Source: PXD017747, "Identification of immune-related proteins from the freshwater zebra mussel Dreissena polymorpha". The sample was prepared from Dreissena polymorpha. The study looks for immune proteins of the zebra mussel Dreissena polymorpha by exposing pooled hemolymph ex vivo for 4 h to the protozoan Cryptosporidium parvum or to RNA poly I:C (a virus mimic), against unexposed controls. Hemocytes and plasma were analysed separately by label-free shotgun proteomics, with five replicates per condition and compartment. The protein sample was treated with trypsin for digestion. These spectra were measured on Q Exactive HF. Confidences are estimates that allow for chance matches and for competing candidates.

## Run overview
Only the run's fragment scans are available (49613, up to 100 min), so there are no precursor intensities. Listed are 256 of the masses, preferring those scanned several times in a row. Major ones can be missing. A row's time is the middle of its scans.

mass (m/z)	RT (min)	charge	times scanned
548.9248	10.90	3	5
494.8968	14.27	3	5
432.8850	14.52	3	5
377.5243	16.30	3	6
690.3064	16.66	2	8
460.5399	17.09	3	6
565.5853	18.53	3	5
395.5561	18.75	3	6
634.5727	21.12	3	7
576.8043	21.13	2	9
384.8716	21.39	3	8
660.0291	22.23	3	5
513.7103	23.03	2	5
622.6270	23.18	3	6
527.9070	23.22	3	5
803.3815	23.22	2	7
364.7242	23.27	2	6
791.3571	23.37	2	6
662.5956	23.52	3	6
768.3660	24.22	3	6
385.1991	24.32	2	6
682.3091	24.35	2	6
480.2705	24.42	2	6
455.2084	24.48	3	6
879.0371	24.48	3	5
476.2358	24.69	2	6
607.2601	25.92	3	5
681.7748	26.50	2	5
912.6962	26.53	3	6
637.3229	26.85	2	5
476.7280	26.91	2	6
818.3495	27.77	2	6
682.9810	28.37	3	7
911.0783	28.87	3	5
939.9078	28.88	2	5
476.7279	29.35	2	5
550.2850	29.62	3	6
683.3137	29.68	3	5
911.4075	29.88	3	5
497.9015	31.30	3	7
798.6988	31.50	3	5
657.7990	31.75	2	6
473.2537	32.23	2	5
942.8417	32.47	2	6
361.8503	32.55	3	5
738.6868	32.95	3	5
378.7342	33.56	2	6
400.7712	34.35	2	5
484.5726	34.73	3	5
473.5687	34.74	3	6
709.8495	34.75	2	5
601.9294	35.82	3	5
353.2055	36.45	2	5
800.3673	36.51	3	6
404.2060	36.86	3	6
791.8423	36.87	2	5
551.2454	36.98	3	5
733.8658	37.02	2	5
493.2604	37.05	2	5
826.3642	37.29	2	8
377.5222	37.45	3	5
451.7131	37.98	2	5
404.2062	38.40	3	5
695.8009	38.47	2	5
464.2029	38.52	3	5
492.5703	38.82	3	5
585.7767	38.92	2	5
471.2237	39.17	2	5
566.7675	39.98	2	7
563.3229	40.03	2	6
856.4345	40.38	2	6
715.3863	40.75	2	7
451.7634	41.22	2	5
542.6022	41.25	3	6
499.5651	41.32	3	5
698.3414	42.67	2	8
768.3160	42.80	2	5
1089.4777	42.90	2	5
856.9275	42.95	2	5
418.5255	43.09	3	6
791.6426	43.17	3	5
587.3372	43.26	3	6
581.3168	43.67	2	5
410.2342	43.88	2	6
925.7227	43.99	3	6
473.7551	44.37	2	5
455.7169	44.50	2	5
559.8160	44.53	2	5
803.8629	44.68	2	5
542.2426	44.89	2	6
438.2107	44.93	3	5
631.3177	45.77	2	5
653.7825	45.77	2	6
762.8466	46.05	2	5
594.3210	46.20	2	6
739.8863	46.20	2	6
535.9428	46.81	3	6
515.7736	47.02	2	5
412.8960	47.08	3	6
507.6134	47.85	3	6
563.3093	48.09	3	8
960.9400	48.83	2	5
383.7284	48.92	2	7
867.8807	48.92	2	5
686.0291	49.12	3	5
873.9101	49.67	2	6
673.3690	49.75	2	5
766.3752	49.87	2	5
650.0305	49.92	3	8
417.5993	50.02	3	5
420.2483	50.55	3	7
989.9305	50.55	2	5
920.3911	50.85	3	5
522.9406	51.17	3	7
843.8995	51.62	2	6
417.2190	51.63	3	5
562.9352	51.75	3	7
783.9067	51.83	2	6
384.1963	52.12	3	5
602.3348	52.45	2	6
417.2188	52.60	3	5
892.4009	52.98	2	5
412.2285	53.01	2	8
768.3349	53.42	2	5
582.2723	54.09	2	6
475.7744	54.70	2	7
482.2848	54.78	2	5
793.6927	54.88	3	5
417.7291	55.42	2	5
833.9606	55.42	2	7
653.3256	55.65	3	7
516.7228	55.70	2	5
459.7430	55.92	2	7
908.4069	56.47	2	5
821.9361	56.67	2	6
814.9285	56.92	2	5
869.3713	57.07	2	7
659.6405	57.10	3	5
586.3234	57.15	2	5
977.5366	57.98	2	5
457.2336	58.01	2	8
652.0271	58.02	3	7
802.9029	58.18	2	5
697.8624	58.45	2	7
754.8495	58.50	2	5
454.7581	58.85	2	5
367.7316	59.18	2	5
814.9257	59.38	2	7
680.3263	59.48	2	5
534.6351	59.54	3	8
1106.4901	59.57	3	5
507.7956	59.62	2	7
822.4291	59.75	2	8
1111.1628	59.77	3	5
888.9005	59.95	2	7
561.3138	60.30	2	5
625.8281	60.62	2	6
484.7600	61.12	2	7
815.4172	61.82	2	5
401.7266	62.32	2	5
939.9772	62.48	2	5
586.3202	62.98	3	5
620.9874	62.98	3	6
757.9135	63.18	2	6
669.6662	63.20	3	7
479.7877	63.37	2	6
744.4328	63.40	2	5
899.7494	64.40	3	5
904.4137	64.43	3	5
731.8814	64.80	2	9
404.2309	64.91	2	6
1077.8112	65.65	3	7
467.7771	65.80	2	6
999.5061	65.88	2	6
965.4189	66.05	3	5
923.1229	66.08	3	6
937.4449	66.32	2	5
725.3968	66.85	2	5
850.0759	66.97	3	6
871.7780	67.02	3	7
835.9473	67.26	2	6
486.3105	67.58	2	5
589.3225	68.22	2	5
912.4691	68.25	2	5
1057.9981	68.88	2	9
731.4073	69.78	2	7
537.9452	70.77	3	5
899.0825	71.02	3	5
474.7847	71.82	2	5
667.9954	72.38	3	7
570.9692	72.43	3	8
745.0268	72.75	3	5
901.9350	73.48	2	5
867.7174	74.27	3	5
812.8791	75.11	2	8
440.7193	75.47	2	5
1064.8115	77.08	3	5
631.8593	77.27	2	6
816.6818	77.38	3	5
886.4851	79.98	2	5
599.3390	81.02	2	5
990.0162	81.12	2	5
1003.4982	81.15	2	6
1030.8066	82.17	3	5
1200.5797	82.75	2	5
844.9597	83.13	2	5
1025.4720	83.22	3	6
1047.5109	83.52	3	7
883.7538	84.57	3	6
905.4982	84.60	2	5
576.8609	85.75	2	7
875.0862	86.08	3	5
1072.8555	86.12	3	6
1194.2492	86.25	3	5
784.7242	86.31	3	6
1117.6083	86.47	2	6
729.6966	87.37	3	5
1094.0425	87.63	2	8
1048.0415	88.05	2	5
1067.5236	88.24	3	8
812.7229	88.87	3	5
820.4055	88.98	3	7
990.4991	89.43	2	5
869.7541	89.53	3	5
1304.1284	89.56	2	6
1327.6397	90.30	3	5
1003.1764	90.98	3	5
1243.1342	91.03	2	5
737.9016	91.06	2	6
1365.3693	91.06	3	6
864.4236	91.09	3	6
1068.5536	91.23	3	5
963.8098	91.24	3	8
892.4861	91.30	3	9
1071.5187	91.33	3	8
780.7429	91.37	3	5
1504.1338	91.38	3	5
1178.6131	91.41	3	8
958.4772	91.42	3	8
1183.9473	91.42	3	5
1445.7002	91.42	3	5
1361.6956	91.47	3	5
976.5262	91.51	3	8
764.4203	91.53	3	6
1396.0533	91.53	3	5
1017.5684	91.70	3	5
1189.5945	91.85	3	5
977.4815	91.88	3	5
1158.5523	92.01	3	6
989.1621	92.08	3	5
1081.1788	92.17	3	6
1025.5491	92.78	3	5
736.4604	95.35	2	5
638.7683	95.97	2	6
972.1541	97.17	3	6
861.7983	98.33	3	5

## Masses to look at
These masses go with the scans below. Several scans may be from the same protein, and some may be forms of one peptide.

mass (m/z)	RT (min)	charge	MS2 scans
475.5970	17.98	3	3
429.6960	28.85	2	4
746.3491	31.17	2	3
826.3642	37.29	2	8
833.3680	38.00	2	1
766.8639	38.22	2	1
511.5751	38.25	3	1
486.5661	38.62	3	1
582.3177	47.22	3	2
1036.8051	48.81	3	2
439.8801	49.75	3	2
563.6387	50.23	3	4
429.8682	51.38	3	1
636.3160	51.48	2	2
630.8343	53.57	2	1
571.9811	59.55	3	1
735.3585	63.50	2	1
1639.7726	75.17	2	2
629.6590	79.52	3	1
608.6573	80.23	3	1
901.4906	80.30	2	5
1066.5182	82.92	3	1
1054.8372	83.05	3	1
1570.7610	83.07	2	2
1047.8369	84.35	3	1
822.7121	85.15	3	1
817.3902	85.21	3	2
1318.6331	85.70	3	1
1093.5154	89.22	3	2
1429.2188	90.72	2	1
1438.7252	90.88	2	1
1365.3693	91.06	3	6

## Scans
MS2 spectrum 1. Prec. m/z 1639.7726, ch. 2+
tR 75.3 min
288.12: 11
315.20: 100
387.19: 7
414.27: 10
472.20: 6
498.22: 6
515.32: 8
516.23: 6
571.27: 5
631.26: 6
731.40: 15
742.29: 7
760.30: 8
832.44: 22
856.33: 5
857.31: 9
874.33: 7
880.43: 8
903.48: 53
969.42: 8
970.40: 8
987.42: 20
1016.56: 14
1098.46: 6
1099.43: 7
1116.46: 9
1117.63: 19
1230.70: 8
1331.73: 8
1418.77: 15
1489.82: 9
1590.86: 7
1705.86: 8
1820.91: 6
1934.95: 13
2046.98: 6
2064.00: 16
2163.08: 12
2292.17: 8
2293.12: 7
Peaks accounted for: 315.20 (y3), 414.27 (y4), 515.32 (y5), 832.44 (y8), 903.48 (y9), 1016.56 (y10), 1117.63 (y11), 1230.70 (y12), 1331.73 (y13), 1418.77 (y14), 1489.82 (y15), 1590.86 (y16), 1705.86 (y17), 1820.91 (y18), 1934.95 (y19), 2064.00 (y20), 2163.08 (y21), 288.12 (b3), 387.19 (b4), 516.23 (b5), 631.26 (b6), 760.30 (b7), 874.33 (b8), 987.42 (b9), 1116.46 (b10), 2046.98 (y20-17), 498.22 (b5-18), 742.29 (b7-18), 856.33 (b8-18), 857.31 (b8-17), 969.42 (b9-18), 970.40 (b9-17), 1098.46 (b10-18), 1099.43 (b10-17), 472.20 (DENL internal)
Sequences that fit:
#1 TADVEDENLEVENDDTASTLTIASSE(+14.02)TVPAK (prob. 0.45)
Source protein: Alpha-2-macroglobulin (DPMN_107739, A0A9D4K7I7), if the peptide is right

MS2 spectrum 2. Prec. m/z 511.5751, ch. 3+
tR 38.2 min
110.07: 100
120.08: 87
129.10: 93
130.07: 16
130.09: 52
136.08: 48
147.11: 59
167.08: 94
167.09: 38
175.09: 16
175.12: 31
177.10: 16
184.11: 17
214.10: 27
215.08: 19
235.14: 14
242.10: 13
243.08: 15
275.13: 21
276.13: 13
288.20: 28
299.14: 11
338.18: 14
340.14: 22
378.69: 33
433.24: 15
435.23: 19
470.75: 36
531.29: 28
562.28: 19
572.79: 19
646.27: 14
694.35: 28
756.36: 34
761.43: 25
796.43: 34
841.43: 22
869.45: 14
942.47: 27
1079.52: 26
Peaks accounted for: 147.11 (y1), 433.24 (y5), 562.28 (y6), 756.36 (y7), 378.69 (y7^2), 869.45 (y8), 435.23 (y8^2), 470.75 (y9^2), 572.79 (y11^2), 129.10 (y1-18), 130.09 (y1-17), 242.10 (b2-18), 243.08 (b2-17), 646.27 (b6-18), 276.13 (GFA internal), 110.07 (Imm-H), 120.08 (Imm-F)
Sequences that fit:
#1 QMEGFALH(+57.02)EGTGAK (prob. 0.90)
Source protein: Alpha-2-macroglobulin (DPMN_107739, A0A9D4K7I7)

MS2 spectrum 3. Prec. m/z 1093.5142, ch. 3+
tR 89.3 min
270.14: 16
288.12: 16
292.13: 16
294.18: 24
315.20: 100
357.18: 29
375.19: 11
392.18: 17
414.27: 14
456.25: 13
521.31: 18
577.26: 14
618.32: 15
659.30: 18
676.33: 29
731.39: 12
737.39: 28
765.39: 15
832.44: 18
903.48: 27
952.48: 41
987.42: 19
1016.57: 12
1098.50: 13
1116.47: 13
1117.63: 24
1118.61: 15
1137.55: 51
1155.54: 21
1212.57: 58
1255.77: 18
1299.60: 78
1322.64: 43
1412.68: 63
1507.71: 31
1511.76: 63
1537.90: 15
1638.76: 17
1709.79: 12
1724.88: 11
Peaks accounted for: 315.20 (y3), 414.27 (y4), 832.44 (y8), 903.48 (y9), 288.12 (b3), 987.42 (b9), 1116.47 (b10), 1137.55 (y22-18^2), 357.18 (ENL internal), 456.25 (NLEV internal)
Sequences that fit:
#1 TADVEDENLEVENDDTASTLTIASSE(+14.02)TVPAK (prob. 0.25)
Source protein: Alpha-2-macroglobulin (DPMN_107739, A0A9D4K7I7), if the peptide is right

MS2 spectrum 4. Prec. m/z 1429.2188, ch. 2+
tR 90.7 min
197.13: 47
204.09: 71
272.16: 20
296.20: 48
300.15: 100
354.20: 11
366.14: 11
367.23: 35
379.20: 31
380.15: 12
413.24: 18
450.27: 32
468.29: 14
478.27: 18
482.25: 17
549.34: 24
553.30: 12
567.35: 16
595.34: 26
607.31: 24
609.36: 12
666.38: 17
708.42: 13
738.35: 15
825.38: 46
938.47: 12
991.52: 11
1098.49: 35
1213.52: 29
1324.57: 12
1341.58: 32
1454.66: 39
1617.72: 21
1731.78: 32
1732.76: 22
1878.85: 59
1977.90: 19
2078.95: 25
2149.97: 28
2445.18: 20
Peaks accounted for: 379.20 (y3), 478.27 (y4), 607.31 (y5), 738.35 (y6), 825.38 (y7), 938.47 (y8), 1098.49 (y9), 1213.52 (y10), 1341.58 (y11), 1454.66 (y12), 1617.72 (y13), 1731.78 (y14), 1878.85 (y15), 1977.90 (y16), 2078.95 (y17), 2149.97 (y18), 2445.18 (y21), 300.15 (b3), 413.24 (b4), 609.36 (b6), 708.42 (b7), 272.16 (a3), 197.13 (PV internal), 296.20 (PVV internal), 367.23 (PVVA internal), 567.35 (PVVATV internal)
Sequences that fit:
#1 GEILPVVATVFNYLQDC(+57.02)ISMEVTMK (prob. 0.99)
Source protein: Alpha-2-macroglobulin (DPMN_107739, A0A9D4K7I7)

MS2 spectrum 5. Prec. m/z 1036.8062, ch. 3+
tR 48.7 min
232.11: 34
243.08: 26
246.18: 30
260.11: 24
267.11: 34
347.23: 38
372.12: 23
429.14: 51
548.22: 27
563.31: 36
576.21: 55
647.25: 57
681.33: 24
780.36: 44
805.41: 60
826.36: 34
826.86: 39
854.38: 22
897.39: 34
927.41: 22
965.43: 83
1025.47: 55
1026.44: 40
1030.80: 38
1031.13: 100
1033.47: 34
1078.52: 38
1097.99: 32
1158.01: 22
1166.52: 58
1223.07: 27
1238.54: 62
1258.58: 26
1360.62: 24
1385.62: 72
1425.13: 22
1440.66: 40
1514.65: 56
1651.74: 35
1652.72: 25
Relative to scan 2, the neutral mass is about 1575.69 Da heavier. Shifted by that mass, divided by the ion's charge: that scan's y7^2 to 1166.52 (y21^2 here), y8^2 to 1223.07 (y22^2 here), y9^2 to 1258.58 (y23^2 here), y11^2 to 1360.62 (y25^2 here).
Peaks accounted for: 246.18 (y2), 347.23 (y3), 563.31 (y5), 805.41 (y8), 965.43 (y9), 1078.52 (y10), 1238.54 (y11), 1385.62 (y12), 1514.65 (y13), 1651.74 (y14), 826.36 (y14^2), 1033.47 (y19^2), 1097.99 (y20^2), 1166.52 (y21^2), 1223.07 (y22^2), 1258.58 (y23^2), 1360.62 (y25^2), 1425.13 (y26^2), 260.11 (b2), 1158.01 (y21-17^2), 243.08 (b2-17), 372.12 (b3-17), 429.14 (b4-17), 576.21 (b5-17), 647.25 (b6-17), 897.39 (b8-17), 1025.47 (b9-18), 1026.44 (b9-17), 1440.66 (b14-17), 927.41 (b17-17^2), 232.11 (a2), 1030.80 (p-18^3), 1031.13 (p-17^3), 267.11 (HE internal), 826.86 (y14^2+i)
Sequences that fit:
#1 QMEGFALHEGTGAKHEFC(+57.02)LC(+57.02)GGQSETVK (prob. 0.99)
Source protein: Alpha-2-macroglobulin (DPMN_107739, A0A9D4K7I7)

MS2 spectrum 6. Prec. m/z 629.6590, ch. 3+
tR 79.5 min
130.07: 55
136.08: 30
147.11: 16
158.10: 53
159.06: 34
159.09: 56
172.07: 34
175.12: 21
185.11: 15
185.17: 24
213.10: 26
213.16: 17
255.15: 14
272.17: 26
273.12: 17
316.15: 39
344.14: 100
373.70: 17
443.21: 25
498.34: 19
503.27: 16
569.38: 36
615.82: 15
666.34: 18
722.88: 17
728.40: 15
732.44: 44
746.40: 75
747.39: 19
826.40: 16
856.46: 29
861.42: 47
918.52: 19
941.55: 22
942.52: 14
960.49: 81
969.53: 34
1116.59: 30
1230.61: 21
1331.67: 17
Peaks accounted for: 147.11 (y1), 503.27 (y4), 746.40 (y6), 373.70 (y6^2), 861.42 (y7), 960.49 (y8), 1116.59 (y10), 1230.61 (y11), 615.82 (y11^2), 1331.67 (y12), 666.34 (y12^2), 722.88 (y13^2), 344.14 (b2), 443.21 (b3), 728.40 (y6-18), 856.46 (y15-18^2), 130.07 (a1), 316.15 (a2), 172.07 (NG internal), 185.17 (VL-28 internal), 213.16 (VL internal), 273.12 (TNG internal), 159.09 (Imm-W)
Sequences that fit:
#1 (+26.02)-MWVLTNGVVDSRPC(+57.02)VK (prob. 0.80)
Source protein: Alpha-2-macroglobulin (DPMN_107739, A0A9D4K7I7), if the peptide is right

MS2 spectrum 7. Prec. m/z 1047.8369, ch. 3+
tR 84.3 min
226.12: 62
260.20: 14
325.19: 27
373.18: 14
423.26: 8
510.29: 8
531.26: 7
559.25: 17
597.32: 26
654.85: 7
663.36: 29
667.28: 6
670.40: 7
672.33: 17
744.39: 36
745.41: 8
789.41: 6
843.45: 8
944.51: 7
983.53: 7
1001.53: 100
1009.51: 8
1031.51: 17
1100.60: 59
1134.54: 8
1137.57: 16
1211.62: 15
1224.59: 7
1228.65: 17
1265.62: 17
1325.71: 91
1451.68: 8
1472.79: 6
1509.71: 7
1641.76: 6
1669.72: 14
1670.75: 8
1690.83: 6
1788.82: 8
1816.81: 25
Peaks accounted for: 260.20 (y2), 423.26 (y3), 510.29 (y4), 597.32 (y5), 744.39 (y6), 843.45 (y7), 944.51 (y8), 1001.53 (y9), 1100.60 (y10), 1228.65 (y11), 1325.71 (y12), 663.36 (y12^2), 1472.79 (y13), 373.18 (b4), 559.25 (b5), 672.33 (b6), 1009.51 (b9), 1137.57 (b10), 1509.71 (b14), 1669.72 (b15), 1816.81 (b16), 983.53 (y9-18), 1211.62 (y11-17), 654.85 (y12-17^2), 531.26 (a5), 226.12 (PQ internal), 325.19 (PQV internal)
Sequences that fit:
#1 ISGDWILSHQQ(+0.98)ADGC(+57.02)FPQVGTVFSSYLK (prob. 0.15)
#2 ISGDWILSHQQADGC(+57.02)FPQVGTVFSSYLK picked at isotope +1 (prob. 0.10)
Deamidation and a 13C precursor both add about 1 Da.
Source protein: Alpha-2-macroglobulin (DPMN_107739, A0A9D4K7I7), if the peptide is right

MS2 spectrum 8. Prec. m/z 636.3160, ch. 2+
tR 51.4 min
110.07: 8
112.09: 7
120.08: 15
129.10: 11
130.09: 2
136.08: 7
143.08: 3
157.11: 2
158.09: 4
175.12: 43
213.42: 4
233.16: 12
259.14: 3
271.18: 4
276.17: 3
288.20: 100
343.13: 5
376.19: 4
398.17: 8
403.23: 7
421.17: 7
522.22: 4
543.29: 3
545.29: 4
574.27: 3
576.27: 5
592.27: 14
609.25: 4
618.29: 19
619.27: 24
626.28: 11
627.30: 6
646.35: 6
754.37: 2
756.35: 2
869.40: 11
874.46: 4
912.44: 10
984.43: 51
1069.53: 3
Peaks accounted for: 175.12 (y1), 288.20 (y2), 403.23 (y3), 646.35 (y5), 874.46 (y7), 398.17 (b3), 626.28 (b5), 754.37 (b6), 869.40 (b7), 984.43 (b8), 157.11 (y1-18), 158.09 (y1-17), 271.18 (y2-17), 233.16 (a2), 627.30 (p-18^2), 112.09 (Imm-R-17), 120.08 (Imm-F)
Sequences that fit:
#1 FIDIDKDDLR, carrying a sodium ion in place of a proton (+21.982 Da) at an undetermined site (prob. 0.90)
Source protein: Alpha-2-macroglobulin (DPMN_107739, A0A9D4K7I7)

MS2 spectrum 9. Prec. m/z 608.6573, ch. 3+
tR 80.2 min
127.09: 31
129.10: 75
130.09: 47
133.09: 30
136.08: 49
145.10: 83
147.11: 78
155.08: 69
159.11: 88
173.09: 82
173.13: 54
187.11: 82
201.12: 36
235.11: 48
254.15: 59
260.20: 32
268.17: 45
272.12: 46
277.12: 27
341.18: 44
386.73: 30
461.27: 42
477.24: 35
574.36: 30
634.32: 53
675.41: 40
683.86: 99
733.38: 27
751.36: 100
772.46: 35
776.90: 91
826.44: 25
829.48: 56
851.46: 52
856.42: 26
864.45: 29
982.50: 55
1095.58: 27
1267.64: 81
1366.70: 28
Peaks accounted for: 147.11 (y1), 260.20 (y2), 461.27 (y4), 574.36 (y5), 675.41 (y6), 772.46 (y7), 386.73 (y7^2), 829.48 (y8), 1267.64 (y12), 634.32 (y12^2), 1366.70 (y13), 683.86 (y13^2), 733.38 (y14^2), 776.90 (y15^2), 826.44 (y16^2), 173.09 (b2), 751.36 (b8), 864.45 (b9), 129.10 (y1-18), 130.09 (y1-17), 155.08 (b2-18), 254.15 (b3-18), 341.18 (b4-18), 145.10 (a2), 159.11 (VS-28 internal), 173.13 (TV-28 internal), 187.11 (VS internal), 201.12 (TV internal)
Sequences that fit:
#1 ATVSVVGDIMGPTLSNLK and a sodium ion in place of a proton (+21.982 Da), position not fixed by the fragments (prob. 0.90)
Source protein: Alpha-2-macroglobulin (DPMN_107739, A0A9D4K7I7)

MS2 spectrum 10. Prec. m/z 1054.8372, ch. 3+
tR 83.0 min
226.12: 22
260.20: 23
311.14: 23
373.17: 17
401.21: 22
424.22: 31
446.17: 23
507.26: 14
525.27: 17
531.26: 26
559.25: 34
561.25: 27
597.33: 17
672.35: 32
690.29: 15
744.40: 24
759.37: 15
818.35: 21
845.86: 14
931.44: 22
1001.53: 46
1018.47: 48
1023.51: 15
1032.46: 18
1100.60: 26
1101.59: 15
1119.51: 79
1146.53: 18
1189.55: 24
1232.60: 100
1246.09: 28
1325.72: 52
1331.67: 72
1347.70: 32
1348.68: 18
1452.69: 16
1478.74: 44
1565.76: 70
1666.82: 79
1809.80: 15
Peaks accounted for: 260.20 (y2), 597.33 (y5), 744.40 (y6), 1001.53 (y9), 1100.60 (y10), 1325.72 (y12), 1189.55 (y21^2), 1246.09 (y22^2), 373.17 (b4), 559.25 (b5), 672.35 (b6), 845.86 (b15^2), 1809.80 (y16-17), 531.26 (a5), 446.17 (SGDW internal)
Sequences that fit:
#1 ISGDWILSHQQADGC(+57.02)FPQVGTVFSSYLK + a sodium ion in place of a proton (+21.982 Da) (site open) (prob. 0.40)
Source protein: Alpha-2-macroglobulin (DPMN_107739, A0A9D4K7I7), if the peptide is right

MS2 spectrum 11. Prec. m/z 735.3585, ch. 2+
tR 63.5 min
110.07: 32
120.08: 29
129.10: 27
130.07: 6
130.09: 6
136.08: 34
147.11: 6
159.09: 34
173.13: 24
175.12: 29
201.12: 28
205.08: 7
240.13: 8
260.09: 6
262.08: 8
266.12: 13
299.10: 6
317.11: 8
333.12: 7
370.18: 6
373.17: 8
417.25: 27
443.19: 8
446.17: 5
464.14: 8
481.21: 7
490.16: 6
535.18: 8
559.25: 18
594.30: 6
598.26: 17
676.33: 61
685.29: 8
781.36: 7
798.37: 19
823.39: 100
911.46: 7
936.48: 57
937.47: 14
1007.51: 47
Peaks accounted for: 205.08 (y2), 598.26 (y5), 685.29 (y6), 798.37 (y7), 911.46 (y8), 201.12 (b2), 373.17 (b4), 559.25 (b5), 443.19 (y4-18), 240.13 (b3-18), 173.13 (a2), 260.09 (SGD internal), 446.17 (SGDW internal), 481.21 (SHQQ internal), 110.07 (Imm-H), 159.09 (Imm-W)
Sequences that fit:
#1 ISGDWILSHQQAD (prob. 0.99)
Source protein: Alpha-2-macroglobulin (DPMN_107739, A0A9D4K7I7)

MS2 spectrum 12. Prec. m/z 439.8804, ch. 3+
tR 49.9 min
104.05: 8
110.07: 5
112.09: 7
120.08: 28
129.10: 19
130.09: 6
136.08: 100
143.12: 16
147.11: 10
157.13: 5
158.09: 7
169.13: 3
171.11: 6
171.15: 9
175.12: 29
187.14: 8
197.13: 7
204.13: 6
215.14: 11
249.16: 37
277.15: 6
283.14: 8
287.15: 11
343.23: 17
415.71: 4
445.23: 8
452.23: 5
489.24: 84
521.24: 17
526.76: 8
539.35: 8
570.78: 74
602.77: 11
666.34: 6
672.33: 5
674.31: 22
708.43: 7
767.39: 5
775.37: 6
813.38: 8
Peaks accounted for: 175.12 (y1), 521.24 (y8^2), 602.77 (y9^2), 277.15 (b2), 158.09 (y1-17), 674.31 (y6-64), 489.24 (y8-64^2), 570.78 (y9-64^2), 249.16 (a2), 104.05 (Imm-M), 112.09 (Imm-R-17), 120.08 (Imm-F), 136.08 (Imm-Y)
Sequences that fit:
#1 LYFRGPM(+15.99)MMR (prob. 0.35)
#2 LYFRGPMM(+15.99)MR (prob. 0.30)
#3 LYFRGPMMM(+15.99)R (prob. 0.25)
The fragments leave the site open.
Source protein: Alpha-2-macroglobulin (DPMN_107739, A0A9D4K7I7)

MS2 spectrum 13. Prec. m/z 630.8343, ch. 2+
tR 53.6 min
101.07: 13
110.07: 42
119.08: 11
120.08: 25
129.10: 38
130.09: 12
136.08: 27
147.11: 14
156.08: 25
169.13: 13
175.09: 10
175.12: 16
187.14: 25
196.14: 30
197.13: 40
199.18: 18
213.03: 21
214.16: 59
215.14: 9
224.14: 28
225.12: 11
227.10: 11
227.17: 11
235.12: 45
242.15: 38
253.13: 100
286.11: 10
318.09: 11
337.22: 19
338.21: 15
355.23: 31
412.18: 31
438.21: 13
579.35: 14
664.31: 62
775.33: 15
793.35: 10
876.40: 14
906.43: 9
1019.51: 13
Peaks accounted for: 156.08 (y1), 253.13 (y2), 438.21 (y4), 664.31 (y6), 793.35 (y7), 906.43 (y8), 1019.51 (y9), 242.15 (b2), 355.23 (b3), 235.12 (y2-18), 775.33 (y7-18), 224.14 (b2-18), 225.12 (b2-17), 337.22 (b3-18), 338.21 (b3-17), 579.35 (b5-18), 101.07 (a1), 214.16 (a2), 199.18 (LL-28 internal), 227.10 (EP internal), 227.17 (LL internal), 412.18 (PEGQ internal), 110.07 (Imm-H)
Sequences that fit:
#1 QLLIEPEGQPH (prob. 0.99)
Source protein: Alpha-2-macroglobulin (DPMN_107739, A0A9D4K7I7)

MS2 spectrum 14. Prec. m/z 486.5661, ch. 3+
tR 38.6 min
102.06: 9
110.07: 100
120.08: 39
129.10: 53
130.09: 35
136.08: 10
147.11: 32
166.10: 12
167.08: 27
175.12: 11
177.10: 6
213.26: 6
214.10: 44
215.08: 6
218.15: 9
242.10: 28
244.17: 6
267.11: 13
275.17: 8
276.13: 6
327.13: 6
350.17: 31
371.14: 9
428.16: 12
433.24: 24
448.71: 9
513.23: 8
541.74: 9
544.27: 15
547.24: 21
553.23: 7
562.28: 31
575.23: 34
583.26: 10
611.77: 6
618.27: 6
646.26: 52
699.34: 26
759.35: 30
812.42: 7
Compared with scan 2, the neutral mass is about 75.03 Da lighter. The peaks in common include scan 2's y1, y5 and y6.
Peaks accounted for: 147.11 (y1), 218.15 (y2), 275.17 (y3), 433.24 (y5), 562.28 (y6), 699.34 (y7), 350.17 (y7^2), 812.42 (y8), 544.27 (y11^2), 371.14 (b3), 428.16 (b4), 575.23 (b5), 646.26 (b6), 759.35 (b7), 448.71 (b8^2), 513.23 (b9^2), 541.74 (b10^2), 129.10 (y1-18), 130.09 (y1-17), 242.10 (b2-18), 583.26 (b11-18^2), 611.77 (b12-18^2), 547.24 (a5), 618.27 (a6), 267.11 (HE internal), 276.13 (GFA internal), 102.06 (Imm-E), 110.07 (Imm-H), 120.08 (Imm-F)
Sequences that fit:
#1 QME(-18.01)GFALHEGTGAK (prob. 0.75)
Source protein: Alpha-2-macroglobulin (DPMN_107739, A0A9D4K7I7), if the peptide is right

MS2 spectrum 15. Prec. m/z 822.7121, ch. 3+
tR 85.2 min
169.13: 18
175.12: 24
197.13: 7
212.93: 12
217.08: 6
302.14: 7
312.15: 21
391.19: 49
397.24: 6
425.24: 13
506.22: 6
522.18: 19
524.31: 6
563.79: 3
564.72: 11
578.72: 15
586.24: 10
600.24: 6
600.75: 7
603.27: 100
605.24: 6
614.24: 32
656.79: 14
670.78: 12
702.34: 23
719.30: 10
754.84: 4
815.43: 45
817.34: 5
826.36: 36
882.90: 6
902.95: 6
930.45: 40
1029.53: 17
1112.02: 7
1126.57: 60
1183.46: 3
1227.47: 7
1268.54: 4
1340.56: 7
Peaks accounted for: 175.12 (y1), 391.19 (y3), 506.22 (y4), 603.27 (y5), 302.14 (y5^2), 702.34 (y6), 815.43 (y7), 930.45 (y8), 1029.53 (y9), 1126.57 (y10), 563.79 (y10^2), 902.95 (y16^2), 1112.02 (y20^2), 1227.47 (b12), 1340.56 (b13), 586.24 (y5-17), 169.13 (PV-28 internal), 197.13 (PV internal), 217.08 (ES internal), 312.15 (PVD internal), 425.24 (LPVD internal), 524.31 (PVDLV internal)
Sequences that fit:
#1 GGESDSETIELALPVDLVPDSER plus a calcium ion in place of two protons (+37.947 Da), site not determined (prob. 0.90)
Source protein: Alpha-2-macroglobulin (DPMN_107739, A0A9D4K7I7)

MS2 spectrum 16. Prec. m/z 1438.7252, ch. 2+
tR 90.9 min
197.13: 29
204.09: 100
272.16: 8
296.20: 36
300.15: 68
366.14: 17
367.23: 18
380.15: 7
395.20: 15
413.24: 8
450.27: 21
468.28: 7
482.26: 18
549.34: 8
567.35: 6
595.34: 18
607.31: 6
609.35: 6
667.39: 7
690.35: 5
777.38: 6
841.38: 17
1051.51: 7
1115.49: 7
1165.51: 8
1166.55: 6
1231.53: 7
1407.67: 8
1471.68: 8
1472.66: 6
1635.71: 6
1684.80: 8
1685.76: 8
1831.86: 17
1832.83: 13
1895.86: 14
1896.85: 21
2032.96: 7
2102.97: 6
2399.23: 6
Peaks accounted for: 395.20 (y3), 841.38 (y7), 300.15 (b3), 413.24 (b4), 609.35 (b6), 690.35 (y6-64), 777.38 (y7-64), 1165.51 (y10-64), 272.16 (a3), 296.20 (PVV internal), 367.23 (PVVA internal)
Sequences that fit:
#1 GEILPVVATVFNYLQDC(+57.02)ISMEVTM(+15.99)K picked at isotope +3 (prob. 0.35)
#2 GEILPVVATVFNYLQDC(+57.02)ISM(+15.99)EVTMK picked at isotope +3 (prob. 0.25)
The fragments leave the site open.
Source protein: Alpha-2-macroglobulin (DPMN_107739, A0A9D4K7I7), if the peptide is right

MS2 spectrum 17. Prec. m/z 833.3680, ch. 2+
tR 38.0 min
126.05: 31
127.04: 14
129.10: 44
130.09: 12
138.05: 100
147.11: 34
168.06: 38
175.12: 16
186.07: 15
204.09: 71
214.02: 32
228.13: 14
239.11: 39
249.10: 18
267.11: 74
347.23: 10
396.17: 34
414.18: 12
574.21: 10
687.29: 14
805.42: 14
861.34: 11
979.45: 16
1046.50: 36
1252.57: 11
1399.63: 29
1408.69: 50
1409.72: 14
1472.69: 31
Peaks accounted for: 147.11 (y1), 347.23 (y3), 979.45 (y9), 1252.57 (y11), 1399.63 (y12), 267.11 (b2), 414.18 (b3), 574.21 (b4), 687.29 (b5), 861.34 (b6), 129.10 (y1-18), 130.09 (y1-17), 249.10 (b2-18), 396.17 (b3-18), 239.11 (a2)
Sequences that fit:
#1 HEFC(+57.02)LC(+71.04)GGQSETVK (prob. 0.90)
Source protein: Alpha-2-macroglobulin (DPMN_107739, A0A9D4K7I7)

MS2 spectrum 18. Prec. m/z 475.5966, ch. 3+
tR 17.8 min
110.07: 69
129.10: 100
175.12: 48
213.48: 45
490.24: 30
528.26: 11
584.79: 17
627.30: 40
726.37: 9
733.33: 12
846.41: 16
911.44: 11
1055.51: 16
Peaks accounted for: 175.12 (y1), 490.24 (y3), 627.30 (y4), 726.37 (y5), 911.44 (y7), 1055.51 (y9), 528.26 (y9^2), 584.79 (y10^2), 129.10 (b2^2), 110.07 (Imm-H)
Sequences that fit:
#1 KKIGSGQVHWER (prob. 0.99)
Source protein: Alpha-2-macroglobulin (DPMN_107739, A0A9D4K7I7)

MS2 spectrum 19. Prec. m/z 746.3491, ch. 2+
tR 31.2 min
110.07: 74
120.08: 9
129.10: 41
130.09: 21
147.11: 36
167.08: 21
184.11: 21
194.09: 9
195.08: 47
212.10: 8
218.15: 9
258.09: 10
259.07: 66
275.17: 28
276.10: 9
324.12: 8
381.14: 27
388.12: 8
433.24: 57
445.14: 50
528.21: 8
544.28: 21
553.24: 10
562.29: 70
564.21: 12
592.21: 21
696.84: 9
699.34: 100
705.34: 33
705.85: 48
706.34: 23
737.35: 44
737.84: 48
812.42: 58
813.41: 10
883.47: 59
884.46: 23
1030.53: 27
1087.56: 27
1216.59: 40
Against scan 2, this peptide measures about 41.02 Da lighter. The peaks in common include scan 2's y1, y5 and y6.
Peaks accounted for: 147.11 (y1), 218.15 (y2), 275.17 (y3), 433.24 (y5), 562.29 (y6), 699.34 (y7), 812.42 (y8), 883.47 (y9), 1030.53 (y10), 1087.56 (y11), 544.28 (y11^2), 1216.59 (y12), 276.10 (b2), 129.10 (y1-18), 130.09 (y1-17), 212.10 (b2-64), 258.09 (b2-18), 259.07 (b2-17), 388.12 (b3-17), 445.14 (b4-17), 592.21 (b5-17), 737.35 (p-18^2), 737.84 (p-17^2), 110.07 (Imm-H), 120.08 (Imm-F)
Sequences that fit:
#1 QM(+15.99)EGFALHEGTGAK (prob. 0.99)
Source protein: Alpha-2-macroglobulin (DPMN_107739, A0A9D4K7I7)

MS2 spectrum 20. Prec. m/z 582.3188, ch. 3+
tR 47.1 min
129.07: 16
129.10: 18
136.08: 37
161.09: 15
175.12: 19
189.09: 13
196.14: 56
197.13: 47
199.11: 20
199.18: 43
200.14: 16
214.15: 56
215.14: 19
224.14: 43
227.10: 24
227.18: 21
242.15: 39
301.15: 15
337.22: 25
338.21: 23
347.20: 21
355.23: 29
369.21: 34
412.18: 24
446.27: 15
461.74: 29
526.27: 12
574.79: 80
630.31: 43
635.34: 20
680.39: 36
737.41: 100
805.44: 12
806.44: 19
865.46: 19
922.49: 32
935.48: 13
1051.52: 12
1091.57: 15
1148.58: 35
Relative to scan 13, the neutral mass is about 484.28 Da heavier. Recurring here: scan 13's b2 and b3. Moved by the same mass: scan 13's y2 to 737.41 (y6 here), y4 to 922.49 (y8 here), y6 to 1148.58 (y10 here).
Peaks accounted for: 175.12 (y1), 347.20 (y3), 446.27 (y4), 737.41 (y6), 369.21 (y6^2), 865.46 (y7), 922.49 (y8), 461.74 (y8^2), 1051.52 (y9), 526.27 (y9^2), 1148.58 (y10), 574.79 (y10^2), 242.15 (b2), 355.23 (b3), 630.31 (y11-18^2), 224.14 (b2-18), 337.22 (b3-18), 338.21 (b3-17), 805.44 (b7-18), 214.15 (a2), 199.11 (EP-28 internal), 199.18 (LL-28 internal), 227.10 (EP internal), 227.18 (LL internal), 412.18 (PEGQ internal)
Sequences that fit:
#1 QLLIEPEGQPH(+57.02)VATR (prob. 0.75)
Source protein: Alpha-2-macroglobulin (DPMN_107739, A0A9D4K7I7), if the peptide is right

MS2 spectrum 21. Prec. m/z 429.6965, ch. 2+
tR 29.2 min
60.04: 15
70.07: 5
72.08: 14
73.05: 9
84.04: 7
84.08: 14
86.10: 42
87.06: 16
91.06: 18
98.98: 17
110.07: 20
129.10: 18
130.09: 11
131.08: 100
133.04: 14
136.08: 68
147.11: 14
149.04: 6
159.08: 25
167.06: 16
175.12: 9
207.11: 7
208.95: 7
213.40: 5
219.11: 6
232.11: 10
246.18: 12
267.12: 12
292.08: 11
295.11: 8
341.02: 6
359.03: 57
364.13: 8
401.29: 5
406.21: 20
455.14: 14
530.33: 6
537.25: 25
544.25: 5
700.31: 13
Peaks accounted for: 147.11 (y1), 246.18 (y2), 406.21 (y3), 537.25 (y4), 700.31 (y5), 159.08 (b2), 129.10 (y1-18), 130.09 (y1-17), 60.04 (a1), 131.08 (a2), 267.12 (YM-28 internal), 292.08 (MC(+57.02) internal), 295.11 (YM internal), 455.14 (YMC(+57.02) internal), 72.08 (Imm-V), 84.08 (Imm-K-17), 133.04 (Imm-C(cam)), 136.08 (Imm-Y)
Sequences that fit:
#1 SAYMC(+57.02)VK (prob. 0.99)
Source protein: Alpha-2-macroglobulin (DPMN_107739, A0A9D4K7I7)

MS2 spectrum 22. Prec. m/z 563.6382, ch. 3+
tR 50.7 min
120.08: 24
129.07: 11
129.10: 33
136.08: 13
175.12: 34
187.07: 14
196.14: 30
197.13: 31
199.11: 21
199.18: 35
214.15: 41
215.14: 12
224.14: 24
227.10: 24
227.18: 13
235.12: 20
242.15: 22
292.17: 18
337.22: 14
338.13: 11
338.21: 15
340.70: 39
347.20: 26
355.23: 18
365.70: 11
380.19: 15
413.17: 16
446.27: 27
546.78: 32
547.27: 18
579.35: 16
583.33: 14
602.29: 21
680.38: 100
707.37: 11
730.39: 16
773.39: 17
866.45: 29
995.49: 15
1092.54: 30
Relative to scan 13, the neutral mass is about 428.24 Da heavier. Recurring here: that scan's b2 and b3. Moved by the same mass: that scan's y4 to 866.45 (y8 here), y6 to 1092.54 (y10 here).
Peaks accounted for: 175.12 (y1), 347.20 (y3), 446.27 (y4), 583.33 (y5), 292.17 (y5^2), 680.38 (y6), 340.70 (y6^2), 866.45 (y8), 995.49 (y9), 1092.54 (y10), 546.78 (y10^2), 242.15 (b2), 355.23 (b3), 707.37 (b13^2), 602.29 (y11-18^2), 224.14 (b2-18), 337.22 (b3-18), 338.21 (b3-17), 579.35 (b5-18), 214.15 (a2), 187.07 (EG internal), 199.11 (EP-28 internal), 199.18 (LL-28 internal), 227.10 (EP internal), 227.18 (LL internal), 235.12 (PH internal), 413.17 (EPEG internal)
Sequences that fit:
#1 QLLIEPEGQ(+0.98)PHVATR (prob. 0.98)
Source protein: Alpha-2-macroglobulin (DPMN_107739, A0A9D4K7I7)

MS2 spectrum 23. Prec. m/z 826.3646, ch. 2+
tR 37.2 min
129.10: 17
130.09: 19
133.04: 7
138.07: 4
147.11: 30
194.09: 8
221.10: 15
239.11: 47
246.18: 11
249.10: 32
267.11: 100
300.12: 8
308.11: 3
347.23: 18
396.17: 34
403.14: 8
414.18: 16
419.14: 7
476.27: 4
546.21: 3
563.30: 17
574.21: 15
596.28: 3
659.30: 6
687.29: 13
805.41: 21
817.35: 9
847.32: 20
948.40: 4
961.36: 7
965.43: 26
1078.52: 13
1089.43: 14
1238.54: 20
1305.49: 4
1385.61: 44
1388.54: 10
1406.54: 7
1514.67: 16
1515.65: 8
Compared with scan 17, the neutral mass is about 14.01 Da lighter. The peaks in common include that scan's b2, b3, b4, b5, y1 and y3. Shifted by that mass: that scan's b6 to 847.32, y9 to 965.43, y11 to 1238.54, y12 to 1385.61.
Peaks accounted for: 147.11 (y1), 246.18 (y2), 347.23 (y3), 476.27 (y4), 563.30 (y5), 805.41 (y8), 965.43 (y9), 1078.52 (y10), 1238.54 (y11), 1385.61 (y12), 1514.67 (y13), 267.11 (b2), 414.18 (b3), 574.21 (b4), 687.29 (b5), 847.32 (b6), 961.36 (b8), 1089.43 (b9), 1305.49 (b11), 1406.54 (b12), 129.10 (y1-18), 130.09 (y1-17), 948.40 (y9-17), 249.10 (b2-18), 396.17 (b3-18), 1388.54 (b12-18), 239.11 (a2), 546.21 (a4), 659.30 (a5), 817.35 (p-18^2), 308.11 (FC(+57.02) internal), 403.14 (C(+57.02)GGQ internal), 133.04 (Imm-C(cam))
Sequences that fit:
#1 HEFC(+57.02)LC(+57.02)GGQSETVK (prob. 0.99)
Source protein: Alpha-2-macroglobulin (DPMN_107739, A0A9D4K7I7)

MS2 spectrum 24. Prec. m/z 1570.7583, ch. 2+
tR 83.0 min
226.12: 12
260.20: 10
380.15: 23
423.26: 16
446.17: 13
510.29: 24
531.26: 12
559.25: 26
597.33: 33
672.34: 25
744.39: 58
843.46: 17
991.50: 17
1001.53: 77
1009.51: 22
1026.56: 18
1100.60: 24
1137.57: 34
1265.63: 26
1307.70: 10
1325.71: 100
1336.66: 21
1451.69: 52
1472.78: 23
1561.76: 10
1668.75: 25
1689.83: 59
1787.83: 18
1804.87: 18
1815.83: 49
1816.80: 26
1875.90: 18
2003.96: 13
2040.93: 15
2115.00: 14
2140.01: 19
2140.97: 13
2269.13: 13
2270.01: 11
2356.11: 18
Compared with scan 11, the neutral mass is about 1670.80 Da heavier. The peaks in common include that scan's b5. Moved by the same mass: that scan's y2 to 1875.90 (y17 here), y6 to 2356.11 (y21 here).
Peaks accounted for: 260.20 (y2), 423.26 (y3), 510.29 (y4), 597.33 (y5), 744.39 (y6), 843.46 (y7), 1001.53 (y9), 1100.60 (y10), 1325.71 (y12), 1472.78 (y13), 1689.83 (y15), 1804.87 (y16), 1875.90 (y17), 2003.96 (y18), 2356.11 (y21), 559.25 (b5), 672.34 (b6), 1009.51 (b9), 1137.57 (b10), 1265.63 (b11), 1336.66 (b12), 1451.69 (b13), 1668.75 (b15), 1815.83 (b16), 2040.93 (b18), 2140.01 (b19), 1307.70 (y12-18), 1787.83 (y16-17), 2115.00 (y19-17), 991.50 (b9-18), 531.26 (a5), 1561.76 (p-18^2), 226.12 (PQ internal), 446.17 (SGDW internal)
Sequences that fit:
#1 ISGDWILSHQQADGC(+57.02)FPQVGTVFSSYLK (prob. 0.99)
Source protein: Alpha-2-macroglobulin (DPMN_107739, A0A9D4K7I7)

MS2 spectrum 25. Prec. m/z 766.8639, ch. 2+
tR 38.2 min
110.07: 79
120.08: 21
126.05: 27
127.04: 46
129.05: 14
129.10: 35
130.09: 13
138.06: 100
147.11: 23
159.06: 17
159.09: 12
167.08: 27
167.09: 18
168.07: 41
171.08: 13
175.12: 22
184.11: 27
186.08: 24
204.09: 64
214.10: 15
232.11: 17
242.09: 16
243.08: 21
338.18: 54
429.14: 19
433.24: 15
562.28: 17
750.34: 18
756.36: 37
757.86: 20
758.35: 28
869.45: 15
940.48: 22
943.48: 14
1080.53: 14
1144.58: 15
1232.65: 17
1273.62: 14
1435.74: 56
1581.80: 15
Same neutral mass as scan 2, at another charge and at about the same time. Shared peaks include that scan's y1, y5, y6, y7 and y8.
Peaks accounted for: 147.11 (y1), 433.24 (y5), 562.28 (y6), 756.36 (y7), 869.45 (y8), 940.48 (y9), 1144.58 (y11), 1273.62 (y12), 129.10 (y1-18), 130.09 (y1-17), 242.09 (b2-18), 243.08 (b2-17), 429.14 (b4-17), 232.11 (a2), 757.86 (p-18^2), 758.35 (p-17^2), 110.07 (Imm-H), 120.08 (Imm-F)
Sequences that fit:
#1 QMEGFALH(+57.02)EGTGAK (prob. 0.90)
Source protein: Alpha-2-macroglobulin (DPMN_107739, A0A9D4K7I7)

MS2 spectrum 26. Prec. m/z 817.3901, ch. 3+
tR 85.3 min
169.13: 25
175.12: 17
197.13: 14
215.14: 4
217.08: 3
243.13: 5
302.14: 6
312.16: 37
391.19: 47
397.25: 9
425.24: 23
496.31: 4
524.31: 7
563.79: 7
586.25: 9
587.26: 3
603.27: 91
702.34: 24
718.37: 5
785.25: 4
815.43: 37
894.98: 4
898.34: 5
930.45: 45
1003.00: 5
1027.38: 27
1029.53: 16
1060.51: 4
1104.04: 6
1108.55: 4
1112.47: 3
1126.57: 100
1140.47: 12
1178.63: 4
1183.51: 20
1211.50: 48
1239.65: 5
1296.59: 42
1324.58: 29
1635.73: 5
Relative to scan 15, this peptide measures about 15.97 Da lighter. The peaks in common include that scan's y5, y5^2, y6, y7, y8, y9, y10 and y10^2. Moved by the same mass, divided by the ion's charge: scan 15's b12 to 1211.50, b13 to 1324.58, y20^2 to 1104.04.
Peaks accounted for: 175.12 (y1), 391.19 (y3), 603.27 (y5), 302.14 (y5^2), 702.34 (y6), 815.43 (y7), 930.45 (y8), 1029.53 (y9), 1126.57 (y10), 563.79 (y10^2), 1239.65 (y11), 1003.00 (y18^2), 1060.51 (y19^2), 1104.04 (y20^2), 785.25 (b8), 898.34 (b9), 1027.38 (b10), 1140.47 (b11), 1211.50 (b12), 1324.58 (b13), 1635.73 (b16), 586.25 (y5-17), 1108.55 (y10-18), 1112.47 (a11), 1296.59 (a13), 169.13 (PV-28 internal), 197.13 (PV internal), 215.14 (TI internal), 217.08 (ES internal), 243.13 (IE internal), 312.16 (PVD internal), 425.24 (LPVD internal), 524.31 (PVDLV internal)
Sequences that fit:
#1 GGESDSETIELALPVDLVPDSER with a sodium ion in place of a proton (+21.982 Da) (unlocalised) (prob. 0.90)
Source protein: Alpha-2-macroglobulin (DPMN_107739, A0A9D4K7I7)

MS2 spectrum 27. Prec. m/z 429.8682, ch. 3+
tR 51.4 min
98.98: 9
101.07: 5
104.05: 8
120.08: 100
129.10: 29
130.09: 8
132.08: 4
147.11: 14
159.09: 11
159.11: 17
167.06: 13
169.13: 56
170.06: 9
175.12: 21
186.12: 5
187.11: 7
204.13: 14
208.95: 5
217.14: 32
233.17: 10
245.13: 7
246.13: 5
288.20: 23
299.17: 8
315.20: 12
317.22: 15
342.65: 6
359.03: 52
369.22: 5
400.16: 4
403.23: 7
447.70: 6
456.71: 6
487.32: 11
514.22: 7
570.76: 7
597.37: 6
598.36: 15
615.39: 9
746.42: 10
Against scan 8, the neutral mass is about 15.97 Da heavier. The peaks in common include that scan's y1, y2 and y3.
Peaks accounted for: 175.12 (y1), 288.20 (y2), 403.23 (y3), 342.65 (y5^2), 400.16 (y6^2), 456.71 (y7^2), 514.22 (y8^2), 570.76 (y9^2), 447.70 (y7-18^2), 233.17 (a2), 120.08 (Imm-F)
Sequences that fit:
#1 FIDIDKDDLR + a calcium ion in place of two protons (+37.947 Da) (site open) (prob. 0.90)
Source protein: Alpha-2-macroglobulin (DPMN_107739, A0A9D4K7I7)

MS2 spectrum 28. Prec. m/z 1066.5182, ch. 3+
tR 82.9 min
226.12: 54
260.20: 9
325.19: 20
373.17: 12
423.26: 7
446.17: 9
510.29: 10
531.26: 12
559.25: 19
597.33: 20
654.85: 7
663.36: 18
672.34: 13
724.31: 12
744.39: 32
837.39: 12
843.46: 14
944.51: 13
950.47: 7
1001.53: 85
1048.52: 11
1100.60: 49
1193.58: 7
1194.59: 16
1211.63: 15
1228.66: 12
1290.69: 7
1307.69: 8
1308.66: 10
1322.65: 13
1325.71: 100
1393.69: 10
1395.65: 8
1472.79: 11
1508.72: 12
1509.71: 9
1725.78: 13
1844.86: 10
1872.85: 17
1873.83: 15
Compared with scan 24, this peptide measures about 57.03 Da heavier. Recurring here: scan 24's y4, y5, y6, y7, y9, y10, y12 and y13. Shifted by that mass: that scan's b10 to 1194.59, b11 to 1322.65, b12 to 1393.69, b13 to 1508.72, b15 to 1725.78.
Peaks accounted for: 260.20 (y2), 423.26 (y3), 510.29 (y4), 597.33 (y5), 744.39 (y6), 843.46 (y7), 944.51 (y8), 1001.53 (y9), 1100.60 (y10), 1228.66 (y11), 1325.71 (y12), 663.36 (y12^2), 1472.79 (y13), 373.17 (b4), 559.25 (b5), 672.34 (b6), 1194.59 (b10), 1322.65 (b11), 1393.69 (b12), 1508.72 (b13), 1725.78 (b15), 1872.85 (b16), 1211.63 (y11-17), 1307.69 (y12-18), 654.85 (y12-17^2), 1048.52 (b9-18), 531.26 (a5), 226.12 (PQ internal), 325.19 (PQV internal), 446.17 (SGDW internal)
Sequences that fit:
#1 ISGDWILSH(+57.02)QQADGC(+57.02)FPQVGTVFSSYLK (prob. 0.70)
Source protein: Alpha-2-macroglobulin (DPMN_107739, A0A9D4K7I7), if the peptide is right

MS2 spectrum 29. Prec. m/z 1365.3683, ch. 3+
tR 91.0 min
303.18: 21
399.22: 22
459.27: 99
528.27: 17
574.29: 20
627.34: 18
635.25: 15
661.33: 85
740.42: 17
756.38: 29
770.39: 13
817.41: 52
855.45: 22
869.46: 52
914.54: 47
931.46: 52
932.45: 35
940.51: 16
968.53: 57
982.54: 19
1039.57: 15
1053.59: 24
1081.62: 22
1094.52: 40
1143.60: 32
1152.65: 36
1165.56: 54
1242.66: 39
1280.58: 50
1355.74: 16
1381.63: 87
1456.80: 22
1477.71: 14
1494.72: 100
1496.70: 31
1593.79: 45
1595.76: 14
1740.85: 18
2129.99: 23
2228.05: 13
Peaks accounted for: 303.18 (y2), 459.27 (y4), 574.29 (y5), 661.33 (y6), 817.41 (y8), 931.46 (y9), 1094.52 (y10), 1165.56 (y11), 1280.58 (y12), 1381.63 (y13), 1494.72 (y14), 1593.79 (y15), 1740.85 (y16), 2228.05 (y20), 399.22 (b4), 627.34 (b6), 740.42 (b7), 869.46 (b8), 968.53 (b9), 1081.62 (b10), 1152.65 (b11)
Sequences that fit:
#1 VLGEIDLEVIALSTVNTVVC(+57.02)NNFVLTDAYNGVSDGVQR (prob. 0.99)
Source protein: Alpha-2-macroglobulin (DPMN_107739, A0A9D4K7I7)

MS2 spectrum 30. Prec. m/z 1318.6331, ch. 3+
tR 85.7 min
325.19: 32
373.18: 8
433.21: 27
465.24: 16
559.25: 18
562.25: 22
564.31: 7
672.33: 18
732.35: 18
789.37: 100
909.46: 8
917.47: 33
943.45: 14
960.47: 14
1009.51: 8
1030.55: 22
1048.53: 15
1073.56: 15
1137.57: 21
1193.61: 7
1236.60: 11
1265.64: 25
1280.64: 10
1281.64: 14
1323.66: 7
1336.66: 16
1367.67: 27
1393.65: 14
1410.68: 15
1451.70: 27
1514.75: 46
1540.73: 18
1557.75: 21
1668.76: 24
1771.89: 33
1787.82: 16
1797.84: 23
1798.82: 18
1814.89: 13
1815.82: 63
Relative to scan 24, this peptide measures about 813.38 Da heavier. Recurring here: scan 24's b6, b9, b10, b11, b12, b13, b15 and b16. Moved by the same mass: that scan's y2 to 1073.56 (y10 here), y4 to 1323.66 (y12 here), y5 to 1410.68 (y13 here), y6 to 1557.75 (y14 here), y9 to 1814.89 (y17 here).
Peaks accounted for: 433.21 (y4), 562.25 (y5), 732.35 (y7), 789.37 (y8), 960.47 (y9), 1073.56 (y10), 1236.60 (y11), 1323.66 (y12), 1410.68 (y13), 1557.75 (y14), 1814.89 (y17), 559.25 (b5), 672.33 (b6), 1009.51 (b9), 1137.57 (b10), 1265.64 (b11), 1336.66 (b12), 1451.70 (b13), 1668.76 (b15), 1815.82 (b16), 943.45 (y9-17), 1393.65 (y13-17), 1540.73 (y14-17), 1797.84 (y17-17), 1787.82 (a16), 325.19 (PQV internal)
Sequences that fit:
#1 ISGDWILSHQQADGC(+57.02)FPQVGTVFSSYLK(+43.01)GGLEGDNK (prob. 0.90)
Source protein: Alpha-2-macroglobulin (DPMN_107739, A0A9D4K7I7)

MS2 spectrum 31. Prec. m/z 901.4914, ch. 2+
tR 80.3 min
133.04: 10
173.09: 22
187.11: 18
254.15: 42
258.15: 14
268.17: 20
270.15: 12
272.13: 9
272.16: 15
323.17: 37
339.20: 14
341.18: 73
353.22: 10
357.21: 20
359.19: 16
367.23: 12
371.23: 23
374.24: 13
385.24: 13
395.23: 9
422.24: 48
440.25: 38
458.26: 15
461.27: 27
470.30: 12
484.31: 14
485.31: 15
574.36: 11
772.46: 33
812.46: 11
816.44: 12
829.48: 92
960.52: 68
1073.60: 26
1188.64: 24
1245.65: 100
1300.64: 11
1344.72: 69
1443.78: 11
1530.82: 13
Relative to scan 9, the neutral mass is about 21.98 Da lighter. Shared peaks include that scan's b2, y4, y5, y7 and y8. Moved by the same mass: that scan's y12 to 1245.65, y13 to 1344.72.
Peaks accounted for: 374.24 (y3), 461.27 (y4), 574.36 (y5), 772.46 (y7), 829.48 (y8), 960.52 (y9), 1073.60 (y10), 1188.64 (y11), 1245.65 (y12), 1344.72 (y13), 1443.78 (y14), 1530.82 (y15), 173.09 (b2), 272.16 (b3), 359.19 (b4), 458.26 (b5), 357.21 (y3-17), 812.46 (y8-17), 254.15 (b3-18), 341.18 (b4-18), 440.25 (b5-18), 187.11 (VS internal), 272.13 (VGD internal), 385.24 (VSVV internal)
Sequences that fit:
#1 ATVSVVGDIMGPTLSNLK (prob. 0.99)
Source protein: Alpha-2-macroglobulin (DPMN_107739, A0A9D4K7I7)

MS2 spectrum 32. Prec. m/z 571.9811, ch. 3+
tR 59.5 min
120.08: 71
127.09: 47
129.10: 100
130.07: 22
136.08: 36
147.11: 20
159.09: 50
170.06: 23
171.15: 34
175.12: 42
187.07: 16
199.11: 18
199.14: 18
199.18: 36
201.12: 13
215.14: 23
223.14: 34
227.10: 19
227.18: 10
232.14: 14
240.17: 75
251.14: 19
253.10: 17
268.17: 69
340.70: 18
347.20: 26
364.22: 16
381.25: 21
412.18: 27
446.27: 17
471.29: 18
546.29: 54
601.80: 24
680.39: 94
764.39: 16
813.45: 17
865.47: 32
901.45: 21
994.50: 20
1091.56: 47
Compared with scan 22, the neutral mass is about 25.03 Da heavier. Shared peaks include that scan's y1, y3, y4, y6 and y6^2.
Peaks accounted for: 175.12 (y1), 347.20 (y3), 446.27 (y4), 680.39 (y6), 340.70 (y6^2), 865.47 (y8), 994.50 (y9), 1091.56 (y10), 546.29 (y10^2), 268.17 (b2), 381.25 (b3), 601.80 (y11-18^2), 251.14 (b2-17), 364.22 (b3-17), 127.09 (a1), 240.17 (a2), 187.07 (EG internal), 199.11 (EP-28 internal), 199.18 (LL-28 internal), 227.10 (EP internal), 227.18 (LL internal), 412.18 (PEGQ internal)
Sequences that fit:
#1 (+26.02)-QLLIEPEGQPHVATR (prob. 0.70)
Source protein: Alpha-2-macroglobulin (DPMN_107739, A0A9D4K7I7), if the peptide is right

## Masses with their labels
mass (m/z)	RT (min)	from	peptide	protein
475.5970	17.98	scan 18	KKIGSGQVHWER	Alpha-2-macroglobulin (A0A9D4K7I7)
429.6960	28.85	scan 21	SAYMC(+57.02)VK	Alpha-2-macroglobulin (A0A9D4K7I7)
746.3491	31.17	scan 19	QM(+15.99)EGFALHEGTGAK	Alpha-2-macroglobulin (A0A9D4K7I7)
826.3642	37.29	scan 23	HEFC(+57.02)LC(+57.02)GGQSETVK	Alpha-2-macroglobulin (A0A9D4K7I7)
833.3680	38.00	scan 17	HEFC(+57.02)LC(+71.04)GGQSETVK	Alpha-2-macroglobulin (A0A9D4K7I7)
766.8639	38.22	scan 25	QMEGFALH(+57.02)EGTGAK	Alpha-2-macroglobulin (A0A9D4K7I7)
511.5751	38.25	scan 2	QMEGFALH(+57.02)EGTGAK	Alpha-2-macroglobulin (A0A9D4K7I7)
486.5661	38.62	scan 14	QME(-18.01)GFALHEGTGAK (uncertain)	Alpha-2-macroglobulin (A0A9D4K7I7), if the peptide is right
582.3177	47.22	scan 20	QLLIEPEGQPH(+57.02)VATR (uncertain)	Alpha-2-macroglobulin (A0A9D4K7I7), if the peptide is right
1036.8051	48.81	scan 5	QMEGFALHEGTGAKHEFC(+57.02)LC(+57.02)GGQSETVK	Alpha-2-macroglobulin (A0A9D4K7I7)
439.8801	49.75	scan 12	LYFRGPM(+15.99)MMR (site uncertain)	Alpha-2-macroglobulin (A0A9D4K7I7)
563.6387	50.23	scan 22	QLLIEPEGQ(+0.98)PHVATR	Alpha-2-macroglobulin (A0A9D4K7I7)
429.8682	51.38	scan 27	FIDIDKDDLR plus a calcium ion in place of two protons (+37.947 Da), site not determined	Alpha-2-macroglobulin (A0A9D4K7I7)
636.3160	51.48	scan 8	FIDIDKDDLR with a sodium ion in place of a proton (+21.982 Da); the site is not settled	Alpha-2-macroglobulin (A0A9D4K7I7)
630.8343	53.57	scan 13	QLLIEPEGQPH	Alpha-2-macroglobulin (A0A9D4K7I7)
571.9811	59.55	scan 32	(+26.02)-QLLIEPEGQPHVATR (uncertain)	Alpha-2-macroglobulin (A0A9D4K7I7), if the peptide is right
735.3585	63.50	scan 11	ISGDWILSHQQAD	Alpha-2-macroglobulin (A0A9D4K7I7)
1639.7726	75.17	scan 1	TADVEDENLEVENDDTASTLTIASSE(+14.02)TVPAK (only a guess)	Alpha-2-macroglobulin (A0A9D4K7I7), if the peptide is right
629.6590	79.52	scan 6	(+26.02)-MWVLTNGVVDSRPC(+57.02)VK (uncertain)	Alpha-2-macroglobulin (A0A9D4K7I7), if the peptide is right
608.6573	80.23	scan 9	ATVSVVGDIMGPTLSNLK, carrying a sodium ion in place of a proton (+21.982 Da) at an undetermined site	Alpha-2-macroglobulin (A0A9D4K7I7)
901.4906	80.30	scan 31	ATVSVVGDIMGPTLSNLK	Alpha-2-macroglobulin (A0A9D4K7I7)
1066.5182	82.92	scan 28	ISGDWILSH(+57.02)QQADGC(+57.02)FPQVGTVFSSYLK (uncertain)	Alpha-2-macroglobulin (A0A9D4K7I7), if the peptide is right
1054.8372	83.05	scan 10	ISGDWILSHQQADGC(+57.02)FPQVGTVFSSYLK with a sodium ion in place of a proton (+21.982 Da) (unlocalised) (only a guess)	Alpha-2-macroglobulin (A0A9D4K7I7), if the peptide is right
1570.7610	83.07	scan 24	ISGDWILSHQQADGC(+57.02)FPQVGTVFSSYLK	Alpha-2-macroglobulin (A0A9D4K7I7)
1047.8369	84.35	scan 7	ISGDWILSHQQ(+0.98)ADGC(+57.02)FPQVGTVFSSYLK (only a guess)	Alpha-2-macroglobulin (A0A9D4K7I7), if the peptide is right
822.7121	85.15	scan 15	GGESDSETIELALPVDLVPDSER, carrying a calcium ion in place of two protons (+37.947 Da) at an undetermined site	Alpha-2-macroglobulin (A0A9D4K7I7)
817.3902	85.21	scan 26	GGESDSETIELALPVDLVPDSER plus a sodium ion in place of a proton (+21.982 Da), site not determined	Alpha-2-macroglobulin (A0A9D4K7I7)
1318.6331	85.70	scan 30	ISGDWILSHQQADGC(+57.02)FPQVGTVFSSYLK(+43.01)GGLEGDNK	Alpha-2-macroglobulin (A0A9D4K7I7)
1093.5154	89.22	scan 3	TADVEDENLEVENDDTASTLTIASSE(+14.02)TVPAK (only a guess)	Alpha-2-macroglobulin (A0A9D4K7I7), if the peptide is right
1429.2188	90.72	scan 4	GEILPVVATVFNYLQDC(+57.02)ISMEVTMK	Alpha-2-macroglobulin (A0A9D4K7I7)
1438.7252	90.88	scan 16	GEILPVVATVFNYLQDC(+57.02)ISMEVTM(+15.99)K picked at isotope +3 (only a guess)	Alpha-2-macroglobulin (A0A9D4K7I7), if the peptide is right
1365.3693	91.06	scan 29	VLGEIDLEVIALSTVNTVVC(+57.02)NNFVLTDAYNGVSDGVQR	Alpha-2-macroglobulin (A0A9D4K7I7)

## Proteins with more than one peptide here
- Scans 2, 4, 5, 8, 9, 11, 12, 13, 15, 17, 18, 19, 21, 22, 23, 24, 25, 26, 27, 29, 30 and 31: 16 peptides of Alpha-2-macroglobulin (DPMN_107739, A0A9D4K7I7). These scans cover residues 831-840, 949-1001, 1008-1108, 1201-1246 and 1318-1329 of its 1786 residues. Scans 1, 3, 6, 7, 10, 14, 16, 20, 28 and 32 may belong here too.